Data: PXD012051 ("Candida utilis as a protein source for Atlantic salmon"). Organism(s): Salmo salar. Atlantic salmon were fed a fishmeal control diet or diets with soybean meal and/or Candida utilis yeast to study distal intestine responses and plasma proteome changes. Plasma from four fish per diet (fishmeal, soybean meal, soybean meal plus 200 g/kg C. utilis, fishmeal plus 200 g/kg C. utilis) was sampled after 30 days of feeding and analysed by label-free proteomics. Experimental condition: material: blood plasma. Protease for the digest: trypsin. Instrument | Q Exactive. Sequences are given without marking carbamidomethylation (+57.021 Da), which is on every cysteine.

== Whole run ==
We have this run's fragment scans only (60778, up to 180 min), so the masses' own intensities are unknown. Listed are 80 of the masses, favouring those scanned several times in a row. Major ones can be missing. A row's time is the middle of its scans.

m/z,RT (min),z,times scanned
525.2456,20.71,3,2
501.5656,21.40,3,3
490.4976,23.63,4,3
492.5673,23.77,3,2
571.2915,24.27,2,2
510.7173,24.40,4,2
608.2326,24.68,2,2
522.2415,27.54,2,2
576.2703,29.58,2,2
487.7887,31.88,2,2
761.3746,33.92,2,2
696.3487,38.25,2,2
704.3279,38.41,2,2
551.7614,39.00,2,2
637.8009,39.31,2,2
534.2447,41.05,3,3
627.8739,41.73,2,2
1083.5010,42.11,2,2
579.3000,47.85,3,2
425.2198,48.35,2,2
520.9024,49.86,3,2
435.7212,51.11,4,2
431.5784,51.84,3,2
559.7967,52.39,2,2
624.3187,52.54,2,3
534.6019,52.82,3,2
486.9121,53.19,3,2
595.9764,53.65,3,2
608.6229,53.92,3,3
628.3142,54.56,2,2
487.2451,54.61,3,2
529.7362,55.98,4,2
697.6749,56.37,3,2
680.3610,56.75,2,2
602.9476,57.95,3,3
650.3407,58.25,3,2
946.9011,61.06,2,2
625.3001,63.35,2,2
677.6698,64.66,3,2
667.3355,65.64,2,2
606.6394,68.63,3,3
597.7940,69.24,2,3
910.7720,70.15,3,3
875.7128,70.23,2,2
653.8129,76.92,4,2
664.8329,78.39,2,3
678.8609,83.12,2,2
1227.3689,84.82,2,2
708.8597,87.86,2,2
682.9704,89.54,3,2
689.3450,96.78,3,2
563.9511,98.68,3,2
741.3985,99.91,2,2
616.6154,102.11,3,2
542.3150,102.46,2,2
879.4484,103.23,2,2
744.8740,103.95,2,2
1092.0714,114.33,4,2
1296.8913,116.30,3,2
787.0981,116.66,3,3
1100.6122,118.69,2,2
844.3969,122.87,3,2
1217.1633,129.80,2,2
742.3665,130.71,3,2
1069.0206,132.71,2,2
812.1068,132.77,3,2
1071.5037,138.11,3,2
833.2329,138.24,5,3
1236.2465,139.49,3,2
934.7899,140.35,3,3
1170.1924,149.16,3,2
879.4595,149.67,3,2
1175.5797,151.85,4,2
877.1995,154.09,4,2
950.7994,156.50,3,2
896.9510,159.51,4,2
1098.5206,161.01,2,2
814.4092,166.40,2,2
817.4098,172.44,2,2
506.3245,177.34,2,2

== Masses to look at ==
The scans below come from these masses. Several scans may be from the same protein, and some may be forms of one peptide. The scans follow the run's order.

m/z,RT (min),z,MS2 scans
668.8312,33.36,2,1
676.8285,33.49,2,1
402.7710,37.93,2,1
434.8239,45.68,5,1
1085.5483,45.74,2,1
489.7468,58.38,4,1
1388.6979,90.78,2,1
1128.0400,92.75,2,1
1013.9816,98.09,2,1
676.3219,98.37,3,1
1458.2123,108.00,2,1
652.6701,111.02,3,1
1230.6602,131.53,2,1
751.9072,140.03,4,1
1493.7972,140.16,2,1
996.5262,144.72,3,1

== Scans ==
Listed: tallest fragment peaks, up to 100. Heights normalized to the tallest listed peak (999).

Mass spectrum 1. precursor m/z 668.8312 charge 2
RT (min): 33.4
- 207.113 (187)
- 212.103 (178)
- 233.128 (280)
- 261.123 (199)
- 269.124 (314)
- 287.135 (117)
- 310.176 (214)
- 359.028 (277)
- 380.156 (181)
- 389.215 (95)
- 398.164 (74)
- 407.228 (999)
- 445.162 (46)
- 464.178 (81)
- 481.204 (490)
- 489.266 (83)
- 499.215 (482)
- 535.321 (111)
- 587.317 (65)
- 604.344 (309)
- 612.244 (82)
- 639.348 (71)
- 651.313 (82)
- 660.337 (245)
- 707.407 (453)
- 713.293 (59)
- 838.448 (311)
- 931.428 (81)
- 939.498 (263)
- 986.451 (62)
Peak assignments:
int. PY-CO: 233.13
int. PY: 261.12
int. GTQ-H2O: 269.12
int. GTQ: 287.14
y2: 310.18
b4-H2O: 380.16
y3-H2O: 389.22
b4: 398.16
y3: 407.23
b5-H2O: 481.20
b5: 499.22
y4: 535.32
b6-H2O: 612.24
y6: 707.41
b7-H2O: 713.29
y7: 838.45
y8: 939.50
Match: [Gln->pyro-Glu]-QGTQTMTAKPYK
How sure: 0.99

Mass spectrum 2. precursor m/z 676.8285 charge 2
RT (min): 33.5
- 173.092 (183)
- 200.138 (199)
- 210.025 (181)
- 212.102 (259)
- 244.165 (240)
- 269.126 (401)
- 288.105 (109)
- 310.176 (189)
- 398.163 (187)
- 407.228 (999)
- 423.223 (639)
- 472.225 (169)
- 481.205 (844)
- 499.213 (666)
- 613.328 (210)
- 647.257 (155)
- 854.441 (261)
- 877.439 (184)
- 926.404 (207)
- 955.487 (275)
Relative to scan 1, the neutral mass is about 15.99 Da heavier. Recurring here: that scan's b4, b5, y2 and y3. Shifted by that mass: scan 1's y7 to 854.44, y8 to 955.49.
Peak assignments:
int. TA: 173.09
int. AK: 200.14
y2: 310.18
b4: 398.16
y3: 407.23
b5-H2O: 481.21
b5: 499.21
y7: 854.44
y8: 955.49
Match: [Gln->pyro-Glu]-QGTQTM[Oxidation]TAKPYK
How sure: 0.90

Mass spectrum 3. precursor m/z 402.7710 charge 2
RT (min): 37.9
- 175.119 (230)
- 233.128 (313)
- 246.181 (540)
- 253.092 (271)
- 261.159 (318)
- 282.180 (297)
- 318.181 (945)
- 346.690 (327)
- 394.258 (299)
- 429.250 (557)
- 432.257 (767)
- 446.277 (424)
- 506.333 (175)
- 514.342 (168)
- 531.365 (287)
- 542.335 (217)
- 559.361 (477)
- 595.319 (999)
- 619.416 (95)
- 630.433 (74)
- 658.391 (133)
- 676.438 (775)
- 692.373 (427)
Peak assignments:
y2: 246.18
int. IF: 261.16
b3-NH3: 282.18
int. GIF: 318.18
prec-NH3²⁺: 394.26
b4-NH3: 429.25
b4: 446.28
y4: 506.33
a5: 531.37
b5-NH3: 542.34
b5: 559.36
y5: 619.42
y6: 676.44
Match: KGIFIVK
How sure: 0.99

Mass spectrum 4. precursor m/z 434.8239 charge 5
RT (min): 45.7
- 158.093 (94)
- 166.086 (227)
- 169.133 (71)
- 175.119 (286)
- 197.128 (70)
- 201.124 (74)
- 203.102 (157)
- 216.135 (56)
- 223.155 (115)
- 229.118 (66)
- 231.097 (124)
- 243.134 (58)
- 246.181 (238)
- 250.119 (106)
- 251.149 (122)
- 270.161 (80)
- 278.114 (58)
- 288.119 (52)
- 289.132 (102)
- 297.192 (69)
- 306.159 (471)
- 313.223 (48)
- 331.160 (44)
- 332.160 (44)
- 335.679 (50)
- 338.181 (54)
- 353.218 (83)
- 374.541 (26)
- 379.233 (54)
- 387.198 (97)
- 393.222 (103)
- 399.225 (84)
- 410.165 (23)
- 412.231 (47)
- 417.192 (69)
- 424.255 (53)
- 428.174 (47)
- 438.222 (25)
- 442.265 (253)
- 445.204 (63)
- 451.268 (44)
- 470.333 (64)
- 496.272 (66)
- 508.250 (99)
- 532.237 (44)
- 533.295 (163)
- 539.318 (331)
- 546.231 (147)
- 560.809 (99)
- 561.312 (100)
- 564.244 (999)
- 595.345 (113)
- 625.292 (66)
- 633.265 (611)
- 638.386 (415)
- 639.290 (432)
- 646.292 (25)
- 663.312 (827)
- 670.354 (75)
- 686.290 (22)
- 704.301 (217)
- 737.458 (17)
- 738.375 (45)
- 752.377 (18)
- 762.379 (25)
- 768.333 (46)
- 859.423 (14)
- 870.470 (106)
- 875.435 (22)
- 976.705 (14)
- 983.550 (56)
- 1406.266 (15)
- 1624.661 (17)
Peak assignments:
b3²⁺: 166.09
b2: 216.14
y2: 246.18
b3: 331.16
y6²⁺: 335.68
b4-NH3: 428.17
b4: 445.20
b5: 532.24
y5: 533.30
y10²⁺: 560.81
y10²⁺+i: 561.31
y6: 670.35
y8: 870.47
y9: 983.55
Match: SKDNSQNYIHISIHSAEVK
How sure: 0.90
Probable co-eluting peptide: AKIEPVVEEMR (3+), giving y1 175.12, y2 306.16, b3 313.22, b4 442.27, b5 539.32, y4 564.24, b6 638.39, y5 663.31, b7 737.46, y6 762.38

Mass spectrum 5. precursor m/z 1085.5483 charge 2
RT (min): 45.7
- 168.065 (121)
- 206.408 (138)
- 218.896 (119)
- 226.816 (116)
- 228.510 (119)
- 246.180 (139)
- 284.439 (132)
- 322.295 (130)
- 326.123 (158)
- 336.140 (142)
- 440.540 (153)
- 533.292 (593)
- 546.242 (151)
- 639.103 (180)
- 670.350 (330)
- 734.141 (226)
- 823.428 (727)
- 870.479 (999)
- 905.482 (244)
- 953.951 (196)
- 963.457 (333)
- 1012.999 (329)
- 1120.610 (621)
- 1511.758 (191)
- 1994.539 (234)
Same neutral mass as scan 4, at another charge and at about the same time. The peaks in common include scan 4's y2, y5 and y6.
Peak assignments:
y2: 246.18
y5: 533.29
y6: 670.35
b17-H2O²⁺: 953.95
y10: 1120.61
Match: SKDNSQNYIHISIHSAEVK
How sure: 0.90

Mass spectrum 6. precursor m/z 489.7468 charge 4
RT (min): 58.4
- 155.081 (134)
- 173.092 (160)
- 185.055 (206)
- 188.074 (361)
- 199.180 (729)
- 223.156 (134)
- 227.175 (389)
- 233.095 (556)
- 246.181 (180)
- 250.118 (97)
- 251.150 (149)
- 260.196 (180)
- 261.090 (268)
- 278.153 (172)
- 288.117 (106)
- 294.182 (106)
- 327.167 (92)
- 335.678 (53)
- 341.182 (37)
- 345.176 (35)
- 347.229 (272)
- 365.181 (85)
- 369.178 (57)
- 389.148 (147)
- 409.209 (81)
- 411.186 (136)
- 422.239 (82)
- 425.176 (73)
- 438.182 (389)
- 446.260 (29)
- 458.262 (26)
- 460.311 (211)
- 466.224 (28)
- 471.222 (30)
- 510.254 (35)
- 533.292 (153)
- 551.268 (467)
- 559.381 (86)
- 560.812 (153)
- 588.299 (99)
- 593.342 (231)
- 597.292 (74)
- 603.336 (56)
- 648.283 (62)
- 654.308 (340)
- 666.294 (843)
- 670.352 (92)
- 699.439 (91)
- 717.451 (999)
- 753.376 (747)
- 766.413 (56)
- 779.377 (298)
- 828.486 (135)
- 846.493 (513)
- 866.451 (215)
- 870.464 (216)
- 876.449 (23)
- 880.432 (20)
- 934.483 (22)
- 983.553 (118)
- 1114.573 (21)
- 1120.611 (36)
Peak assignments:
y2: 246.18
y6-NH3²⁺: 327.17
y6²⁺: 335.68
y4: 446.26
y5: 533.29
y10²⁺: 560.81
y6: 670.35
y7-NH3: 766.41
y8: 870.46
y9: 983.55
y10: 1120.61
Match: DNSQNYIHISIHSAEVK selected as M+1
How sure: 0.85

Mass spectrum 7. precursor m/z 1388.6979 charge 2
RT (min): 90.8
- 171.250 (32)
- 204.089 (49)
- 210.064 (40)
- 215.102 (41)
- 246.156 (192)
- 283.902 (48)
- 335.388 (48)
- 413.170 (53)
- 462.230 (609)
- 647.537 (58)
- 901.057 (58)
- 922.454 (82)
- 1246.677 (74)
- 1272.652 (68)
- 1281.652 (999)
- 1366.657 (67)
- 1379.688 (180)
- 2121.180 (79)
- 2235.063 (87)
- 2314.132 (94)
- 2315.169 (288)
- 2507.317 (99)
Peak assignments:
b2: 215.10
y2: 246.16
y4: 462.23
y12: 1246.68
prec-NH3²⁺: 1379.69
y22: 2235.06
b23: 2314.13
Match: VDAVRPSASYAPGEEVTLSVIGDSEAR selected as M+1
How sure: 0.60

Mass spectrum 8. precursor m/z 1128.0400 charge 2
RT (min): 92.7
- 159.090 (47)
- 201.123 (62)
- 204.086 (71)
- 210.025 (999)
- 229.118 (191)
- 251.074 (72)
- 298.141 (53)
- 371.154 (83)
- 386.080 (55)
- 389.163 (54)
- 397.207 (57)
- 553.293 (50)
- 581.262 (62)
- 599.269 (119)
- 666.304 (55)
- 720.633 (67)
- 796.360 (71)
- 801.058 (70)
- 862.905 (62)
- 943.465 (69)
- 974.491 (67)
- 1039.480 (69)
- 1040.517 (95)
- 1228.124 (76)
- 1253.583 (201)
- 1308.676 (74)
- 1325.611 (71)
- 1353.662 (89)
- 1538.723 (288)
Peak assignments:
W immonium: 159.09
a2: 201.12
b2: 229.12
int. VSDS: 389.16
b4-H2O: 397.21
b6-H2O: 599.27
y7: 796.36
y15²⁺: 862.91
y9: 1039.48
y11: 1253.58
y13: 1538.72
Match: EVVSDSVWVDVKDTCMGSLK selected as M+1
How sure: 0.90

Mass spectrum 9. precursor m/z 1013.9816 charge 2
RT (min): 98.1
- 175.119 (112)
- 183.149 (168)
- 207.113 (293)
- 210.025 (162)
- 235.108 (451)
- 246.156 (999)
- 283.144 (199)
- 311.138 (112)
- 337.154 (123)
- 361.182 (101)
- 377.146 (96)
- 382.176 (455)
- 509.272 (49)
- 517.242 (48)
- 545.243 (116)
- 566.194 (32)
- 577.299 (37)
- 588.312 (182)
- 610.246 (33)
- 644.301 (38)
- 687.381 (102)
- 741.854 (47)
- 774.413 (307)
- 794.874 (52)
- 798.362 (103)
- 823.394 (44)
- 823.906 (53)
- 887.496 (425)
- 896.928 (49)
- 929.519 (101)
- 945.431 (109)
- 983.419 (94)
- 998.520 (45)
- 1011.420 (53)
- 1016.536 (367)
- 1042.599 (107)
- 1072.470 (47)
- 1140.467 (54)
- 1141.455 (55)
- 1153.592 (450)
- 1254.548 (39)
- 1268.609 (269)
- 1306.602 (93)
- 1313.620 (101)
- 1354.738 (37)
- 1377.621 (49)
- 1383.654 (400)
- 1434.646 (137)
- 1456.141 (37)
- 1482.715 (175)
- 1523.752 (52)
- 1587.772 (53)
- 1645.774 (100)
Peak assignments:
y1: 175.12
a2: 207.11
b2: 235.11
y2: 246.16
int. FY-CO: 283.14
int. FY: 311.14
y3: 361.18
b3: 382.18
a4: 517.24
b4: 545.24
y10²⁺: 577.30
y5: 588.31
b5: 644.30
y6: 687.38
y13²⁺: 741.85
y7: 774.41
y14²⁺: 823.39
y8: 887.50
y15²⁺: 896.93
a8: 983.42
y9-H2O: 998.52
b8: 1011.42
y9: 1016.54
b9: 1140.47
y10: 1153.59
y11: 1268.61
y12: 1383.65
y13: 1482.72
y14: 1645.77
Match: SFFYVDDHELSVNIDAR
How sure: 0.99

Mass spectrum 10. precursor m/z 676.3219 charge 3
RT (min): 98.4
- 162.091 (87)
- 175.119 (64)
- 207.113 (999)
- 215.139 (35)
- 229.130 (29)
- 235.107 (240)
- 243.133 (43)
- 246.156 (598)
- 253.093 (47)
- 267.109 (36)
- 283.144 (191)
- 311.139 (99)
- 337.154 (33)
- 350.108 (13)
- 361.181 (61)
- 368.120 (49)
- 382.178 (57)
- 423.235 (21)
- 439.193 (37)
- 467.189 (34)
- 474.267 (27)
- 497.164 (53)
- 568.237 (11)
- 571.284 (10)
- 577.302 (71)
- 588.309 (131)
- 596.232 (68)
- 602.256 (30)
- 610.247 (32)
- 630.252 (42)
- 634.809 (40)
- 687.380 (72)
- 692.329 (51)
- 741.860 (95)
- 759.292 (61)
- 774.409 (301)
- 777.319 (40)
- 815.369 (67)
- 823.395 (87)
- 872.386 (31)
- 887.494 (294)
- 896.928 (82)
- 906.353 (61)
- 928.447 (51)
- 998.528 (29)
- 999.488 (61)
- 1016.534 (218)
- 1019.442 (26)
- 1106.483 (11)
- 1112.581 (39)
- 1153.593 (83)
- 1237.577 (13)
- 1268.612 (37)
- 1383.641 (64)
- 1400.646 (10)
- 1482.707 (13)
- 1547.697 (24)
The same neutral mass as scan 9, at another charge and at about the same time. Recurring here: scan 9's y10, y10²⁺, y11, y12, y13, y13²⁺, y14²⁺ and y15²⁺.
Peak assignments:
y1: 175.12
a2: 207.11
int. EL-CO: 215.14
y2-NH3: 229.13
b2: 235.11
int. EL: 243.13
y2: 246.16
int. DH: 253.09
int. HE: 267.11
int. FY-CO: 283.14
int. FY: 311.14
y3: 361.18
int. DDH: 368.12
b3: 382.18
int. VDDH: 467.19
y4: 474.27
int. DDHE: 497.16
y5-NH3: 571.28
y10²⁺: 577.30
y5: 588.31
y11²⁺: 634.81
y6: 687.38
y12²⁺: 692.33
y13²⁺: 741.86
y7: 774.41
y14²⁺: 823.40
y8: 887.49
y15²⁺: 896.93
y9-H2O: 998.53
y9: 1016.53
y10: 1153.59
y11: 1268.61
y12: 1383.64
y13: 1482.71
Match: SFFYVDDHELSVNIDAR
How sure: 0.99

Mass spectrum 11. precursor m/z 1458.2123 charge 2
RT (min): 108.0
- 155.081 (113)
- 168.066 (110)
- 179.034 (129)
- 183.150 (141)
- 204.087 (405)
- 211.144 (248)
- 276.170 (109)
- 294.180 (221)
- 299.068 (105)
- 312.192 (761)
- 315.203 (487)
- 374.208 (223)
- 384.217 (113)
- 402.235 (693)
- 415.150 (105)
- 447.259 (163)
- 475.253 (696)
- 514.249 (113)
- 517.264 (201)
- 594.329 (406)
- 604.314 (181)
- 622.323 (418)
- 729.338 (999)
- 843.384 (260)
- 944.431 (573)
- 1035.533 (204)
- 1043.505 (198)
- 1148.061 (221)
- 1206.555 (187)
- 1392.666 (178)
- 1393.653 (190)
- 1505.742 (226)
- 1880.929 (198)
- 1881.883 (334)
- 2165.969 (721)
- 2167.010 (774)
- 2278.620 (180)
Peak assignments:
int. PG: 155.08
int. PL-CO: 183.15
int. PL: 211.14
int. FK: 276.17
b3-H2O: 294.18
b3: 312.19
y3: 315.20
int. PLY: 374.21
y4-H2O: 384.22
y4: 402.24
a4: 447.26
b4: 475.25
y5: 517.26
a5: 594.33
b5-H2O: 604.31
b5: 622.32
y7: 729.34
y8: 843.38
y9: 944.43
b9: 1035.53
y10: 1043.51
y11: 1206.56
y13: 1392.67
b12-NH3: 1393.65
y14: 1505.74
Match: TPLYFKPGMPYDISVYVTNPDDSPAK
How sure: 0.99

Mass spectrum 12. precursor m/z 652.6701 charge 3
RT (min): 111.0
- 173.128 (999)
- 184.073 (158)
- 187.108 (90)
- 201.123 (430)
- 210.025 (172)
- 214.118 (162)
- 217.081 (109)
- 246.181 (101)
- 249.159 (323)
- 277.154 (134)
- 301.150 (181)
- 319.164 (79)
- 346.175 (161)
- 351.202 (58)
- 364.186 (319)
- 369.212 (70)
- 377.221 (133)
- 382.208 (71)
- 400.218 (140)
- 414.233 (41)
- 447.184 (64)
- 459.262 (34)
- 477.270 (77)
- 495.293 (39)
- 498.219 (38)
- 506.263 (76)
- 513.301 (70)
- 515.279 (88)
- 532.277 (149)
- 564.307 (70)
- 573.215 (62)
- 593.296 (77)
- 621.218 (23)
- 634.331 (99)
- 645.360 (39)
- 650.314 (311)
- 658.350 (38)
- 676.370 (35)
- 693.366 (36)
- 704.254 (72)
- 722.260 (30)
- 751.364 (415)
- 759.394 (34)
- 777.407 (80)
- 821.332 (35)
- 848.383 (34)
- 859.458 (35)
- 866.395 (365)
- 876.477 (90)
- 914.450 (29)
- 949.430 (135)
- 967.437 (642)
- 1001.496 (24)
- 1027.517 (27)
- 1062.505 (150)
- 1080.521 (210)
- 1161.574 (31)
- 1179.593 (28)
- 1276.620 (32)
Peak assignments:
a2: 173.13
int. SV: 187.11
b2: 201.12
int. VN: 214.12
int. TD: 217.08
y2: 246.18
int. LY-CO: 249.16
int. LY: 277.15
int. SVN: 301.15
b3-H2O: 346.18
b3: 364.19
y3: 377.22
int. SVNV: 400.22
int. ISVN: 414.23
b4-H2O: 459.26
b4: 477.27
y4: 506.26
b5: 564.31
y5: 593.30
b6-H2O: 645.36
y6: 650.31
y7: 751.36
b7-H2O: 759.39
b7: 777.41
y8-H2O: 848.38
b8-NH3: 859.46
y8: 866.40
b8: 876.48
y9-H2O: 949.43
y9: 967.44
y10-H2O: 1062.51
y10: 1080.52
y11-H2O: 1161.57
y11: 1179.59
Match: SLYISVNVLTDTGSEMVK
How sure: 0.99

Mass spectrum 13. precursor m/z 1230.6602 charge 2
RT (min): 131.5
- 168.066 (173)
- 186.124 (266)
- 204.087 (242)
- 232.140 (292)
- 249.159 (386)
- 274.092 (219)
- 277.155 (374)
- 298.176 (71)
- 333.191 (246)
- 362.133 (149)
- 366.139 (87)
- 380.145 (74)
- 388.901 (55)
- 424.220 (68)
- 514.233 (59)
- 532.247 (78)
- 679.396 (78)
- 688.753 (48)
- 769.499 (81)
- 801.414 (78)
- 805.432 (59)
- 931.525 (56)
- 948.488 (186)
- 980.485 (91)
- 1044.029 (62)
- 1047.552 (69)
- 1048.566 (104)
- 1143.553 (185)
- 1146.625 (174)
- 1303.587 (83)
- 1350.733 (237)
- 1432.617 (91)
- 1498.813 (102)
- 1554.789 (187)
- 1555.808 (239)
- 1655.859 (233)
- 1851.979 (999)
Peak assignments:
int. GK: 186.12
y2: 232.14
a2: 249.16
b2: 277.16
int. PVT: 298.18
int. FGK: 333.19
b3: 424.22
y5-H2O: 514.23
y5: 532.25
y8: 801.41
y9: 948.49
y10: 1047.55
b20-H2O²⁺: 1048.57
y11: 1146.63
y13: 1350.73
y15: 1554.79
y16: 1655.86
y18: 1851.98
Match: YLFGKPVTGFGFVVFGVIQGDGR
How sure: 0.99

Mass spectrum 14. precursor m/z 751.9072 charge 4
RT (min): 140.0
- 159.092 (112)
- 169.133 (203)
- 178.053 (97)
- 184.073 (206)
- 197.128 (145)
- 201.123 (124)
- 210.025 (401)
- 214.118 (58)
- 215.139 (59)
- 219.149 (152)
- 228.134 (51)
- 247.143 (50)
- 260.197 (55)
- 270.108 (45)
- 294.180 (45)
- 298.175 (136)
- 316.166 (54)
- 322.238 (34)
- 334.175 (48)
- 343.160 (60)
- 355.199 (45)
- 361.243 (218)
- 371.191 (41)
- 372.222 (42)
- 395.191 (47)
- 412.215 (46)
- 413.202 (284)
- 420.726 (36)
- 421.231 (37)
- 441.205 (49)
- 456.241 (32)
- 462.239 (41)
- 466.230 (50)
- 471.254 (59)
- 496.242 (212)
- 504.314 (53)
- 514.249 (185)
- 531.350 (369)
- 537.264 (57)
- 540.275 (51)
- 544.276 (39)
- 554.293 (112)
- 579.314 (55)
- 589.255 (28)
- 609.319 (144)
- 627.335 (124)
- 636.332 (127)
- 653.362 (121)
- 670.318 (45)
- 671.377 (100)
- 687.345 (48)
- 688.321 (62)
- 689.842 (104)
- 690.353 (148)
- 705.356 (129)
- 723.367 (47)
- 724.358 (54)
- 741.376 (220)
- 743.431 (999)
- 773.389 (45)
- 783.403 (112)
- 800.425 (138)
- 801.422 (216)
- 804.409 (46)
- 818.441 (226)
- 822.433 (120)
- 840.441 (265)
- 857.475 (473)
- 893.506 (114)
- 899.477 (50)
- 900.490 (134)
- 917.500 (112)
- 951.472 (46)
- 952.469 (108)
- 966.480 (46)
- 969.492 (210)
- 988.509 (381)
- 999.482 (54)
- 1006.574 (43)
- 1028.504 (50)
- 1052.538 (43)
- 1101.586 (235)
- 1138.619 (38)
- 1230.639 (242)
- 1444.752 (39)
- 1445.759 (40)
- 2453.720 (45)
Peak assignments:
int. TI-H2O: 197.13
int. SL: 201.12
int. NV: 214.12
int. TI: 215.14
a2: 219.15
int. LN: 228.13
b2: 247.14
y2: 260.20
int. PDG: 270.11
b3-H2O: 316.17
b3: 334.18
int. NVE: 343.16
y3: 361.24
y7²⁺: 372.22
y8-NH3²⁺: 420.73
y8-NH3²⁺+i: 421.23
y5: 531.35
b5-NH3: 544.28
b7-H2O: 687.35
b7-NH3: 688.32
b7: 705.36
y7: 743.43
b8-H2O: 800.43
b8-NH3: 801.42
b8: 818.44
y8-NH3: 840.44
y8: 857.48
b9-NH3: 900.49
b9: 917.50
y9: 988.51
y10: 1101.59
y11: 1230.64
Match: VFSLNSGLVP[Oxidation]VTDTINVEIMNPDGITLK selected as M+2
How sure: 0.90

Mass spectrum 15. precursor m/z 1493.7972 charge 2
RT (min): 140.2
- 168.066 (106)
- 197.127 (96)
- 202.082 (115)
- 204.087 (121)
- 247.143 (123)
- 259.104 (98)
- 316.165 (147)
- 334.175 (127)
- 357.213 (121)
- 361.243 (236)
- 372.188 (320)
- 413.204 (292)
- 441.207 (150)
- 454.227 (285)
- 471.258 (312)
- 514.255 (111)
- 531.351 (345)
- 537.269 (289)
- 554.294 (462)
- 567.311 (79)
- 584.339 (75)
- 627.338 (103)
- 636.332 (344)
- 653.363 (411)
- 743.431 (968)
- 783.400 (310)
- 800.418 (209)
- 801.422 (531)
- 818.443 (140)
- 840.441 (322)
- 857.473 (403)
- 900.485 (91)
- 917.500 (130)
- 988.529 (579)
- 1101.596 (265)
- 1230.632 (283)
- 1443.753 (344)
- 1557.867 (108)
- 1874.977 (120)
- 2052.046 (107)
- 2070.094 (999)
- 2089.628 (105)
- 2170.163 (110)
Peak assignments:
int. VP: 197.13
int. NS: 202.08
b2: 247.14
int. NSG: 259.10
b3-H2O: 316.17
b3: 334.18
int. SGLV: 357.21
y3: 361.24
int. LNSG: 372.19
int. PVTD: 413.20
y5: 531.35
int. PVTDTI: 627.34
y7: 743.43
b8-H2O: 800.42
b8-NH3: 801.42
b8: 818.44
y8-NH3: 840.44
y8: 857.47
b9-NH3: 900.49
b9: 917.50
y9: 988.53
y10: 1101.60
y11: 1230.63
y13: 1443.75
y19-H2O: 2052.05
y19: 2070.09
Match: VFSLNSGLVPVTDTINVEIMNPDGITLK
How sure: 0.90

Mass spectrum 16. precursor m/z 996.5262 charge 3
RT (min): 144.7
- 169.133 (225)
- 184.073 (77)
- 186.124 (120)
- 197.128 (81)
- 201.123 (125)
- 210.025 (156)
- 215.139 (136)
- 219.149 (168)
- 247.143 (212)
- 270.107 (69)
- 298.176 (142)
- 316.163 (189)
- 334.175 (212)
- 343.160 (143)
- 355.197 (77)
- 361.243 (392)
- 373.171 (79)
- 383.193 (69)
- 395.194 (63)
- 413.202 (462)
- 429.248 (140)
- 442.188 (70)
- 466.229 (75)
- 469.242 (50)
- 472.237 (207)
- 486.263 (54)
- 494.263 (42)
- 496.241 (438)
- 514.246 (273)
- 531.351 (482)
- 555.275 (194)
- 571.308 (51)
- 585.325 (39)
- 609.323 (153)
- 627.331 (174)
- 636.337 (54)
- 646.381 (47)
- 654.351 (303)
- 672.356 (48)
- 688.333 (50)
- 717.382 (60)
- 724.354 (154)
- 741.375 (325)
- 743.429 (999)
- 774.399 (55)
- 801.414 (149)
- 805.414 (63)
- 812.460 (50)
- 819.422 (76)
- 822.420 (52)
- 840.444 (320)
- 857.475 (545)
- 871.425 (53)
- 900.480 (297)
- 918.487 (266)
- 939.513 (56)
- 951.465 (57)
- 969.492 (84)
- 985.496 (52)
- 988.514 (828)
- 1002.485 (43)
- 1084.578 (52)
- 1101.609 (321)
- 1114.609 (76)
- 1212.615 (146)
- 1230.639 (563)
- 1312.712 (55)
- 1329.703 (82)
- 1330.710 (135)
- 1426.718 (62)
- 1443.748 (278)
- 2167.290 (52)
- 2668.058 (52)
Compared with scan 15, this peptide measures about 0.98 Da heavier. The peaks in common include scan 15's y3, y5, y7, y8, y9, y10, y11 and y13. Moved by the same mass: scan 15's b8 to 819.42, b9 to 918.49.
Peak assignments:
int. VP-CO: 169.13
int. VP: 197.13
int. SL: 201.12
int. TI: 215.14
a2: 219.15
b2: 247.14
int. PDG: 270.11
int. PVT: 298.18
b3-H2O: 316.16
b3: 334.18
int. NVE: 343.16
y3: 361.24
int. LN[Deamidated]SG: 373.17
int. PDGI: 383.19
int. PVTD: 413.20
y8²⁺: 429.25
y5: 531.35
int. PVTDTI: 627.33
y6: 646.38
b7-H2O: 688.33
y7: 743.43
b8-H2O: 801.41
b8: 819.42
y8-NH3: 840.44
y8: 857.48
b9-H2O: 900.48
b9: 918.49
y9: 988.51
y10-NH3: 1084.58
y10: 1101.61
b11: 1114.61
y11-H2O: 1212.62
y11: 1230.64
y12: 1329.70
b13: 1330.71
y13-NH3: 1426.72
y13: 1443.75
Match: VFSLN[Deamidated]SGLVPVTDTINVEIMNPDGITLK
How sure: 0.95

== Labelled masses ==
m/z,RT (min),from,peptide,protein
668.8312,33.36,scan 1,[Gln->pyro-Glu]-QGTQTMTAKPYK,Complement C3 isoform X1 (A0A1S3L7F1)
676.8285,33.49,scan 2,[Gln->pyro-Glu]-QGTQTM[Oxidation]TAKPYK,Complement C3 isoform X1 (A0A1S3L7F1)
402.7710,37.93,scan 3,KGIFIVK,Complement C3 isoform X1 (A0A1S3L7F1)
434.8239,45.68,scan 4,SKDNSQNYIHISIHSAEVK,Complement C3 isoform X1 (A0A1S3L7F1)
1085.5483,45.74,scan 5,SKDNSQNYIHISIHSAEVK,Complement C3 isoform X1 (A0A1S3L7F1)
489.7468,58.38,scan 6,DNSQNYIHISIHSAEVK selected as M+1,Complement C3 isoform X1 (A0A1S3L7F1)
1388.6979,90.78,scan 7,VDAVRPSASYAPGEEVTLSVIGDSEAR selected as M+1 (uncertain),"Complement C3 isoform X1 (A0A1S3L7F1), if the peptide is right"
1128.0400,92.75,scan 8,EVVSDSVWVDVKDTCMGSLK selected as M+1,Complement C3 isoform X1 (A0A1S3L7F1)
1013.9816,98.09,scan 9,SFFYVDDHELSVNIDAR,Complement C3 isoform X1 (A0A1S3L7F1)
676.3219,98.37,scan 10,SFFYVDDHELSVNIDAR,Complement C3 isoform X1 (A0A1S3L7F1)
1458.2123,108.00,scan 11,TPLYFKPGMPYDISVYVTNPDDSPAK,Complement C3 isoform X1 (A0A1S3L7F1)
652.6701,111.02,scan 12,SLYISVNVLTDTGSEMVK,Complement C3 isoform X1 (A0A1S3L7F1)
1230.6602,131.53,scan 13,YLFGKPVTGFGFVVFGVIQGDGR,Complement C3 isoform X1 (A0A1S3L7F1)
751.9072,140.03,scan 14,VFSLNSGLVP[Oxidation]VTDTINVEIMNPDGITLK selected as M+2,Complement C3 isoform X1 (A0A1S3L7F1)
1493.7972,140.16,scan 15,VFSLNSGLVPVTDTINVEIMNPDGITLK,Complement C3 isoform X1 (A0A1S3L7F1)
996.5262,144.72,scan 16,VFSLN[Deamidated]SGLVPVTDTINVEIMNPDGITLK,Complement C3 isoform X1 (A0A1S3L7F1)

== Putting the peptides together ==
- Scans 1, 2, 3, 4, 5, 6, 8, 9, 10, 11, 12, 13, 14, 15 and 16: 10 peptides of Complement C3 isoform X1 (LOC106564830, A0A1S3L7F1). These scans cover residues 151-178, 241-280, 320-337, 341-347, 357-382, 434-464 and 539-558 of its 1652 residues. Scan 7 may belong here too.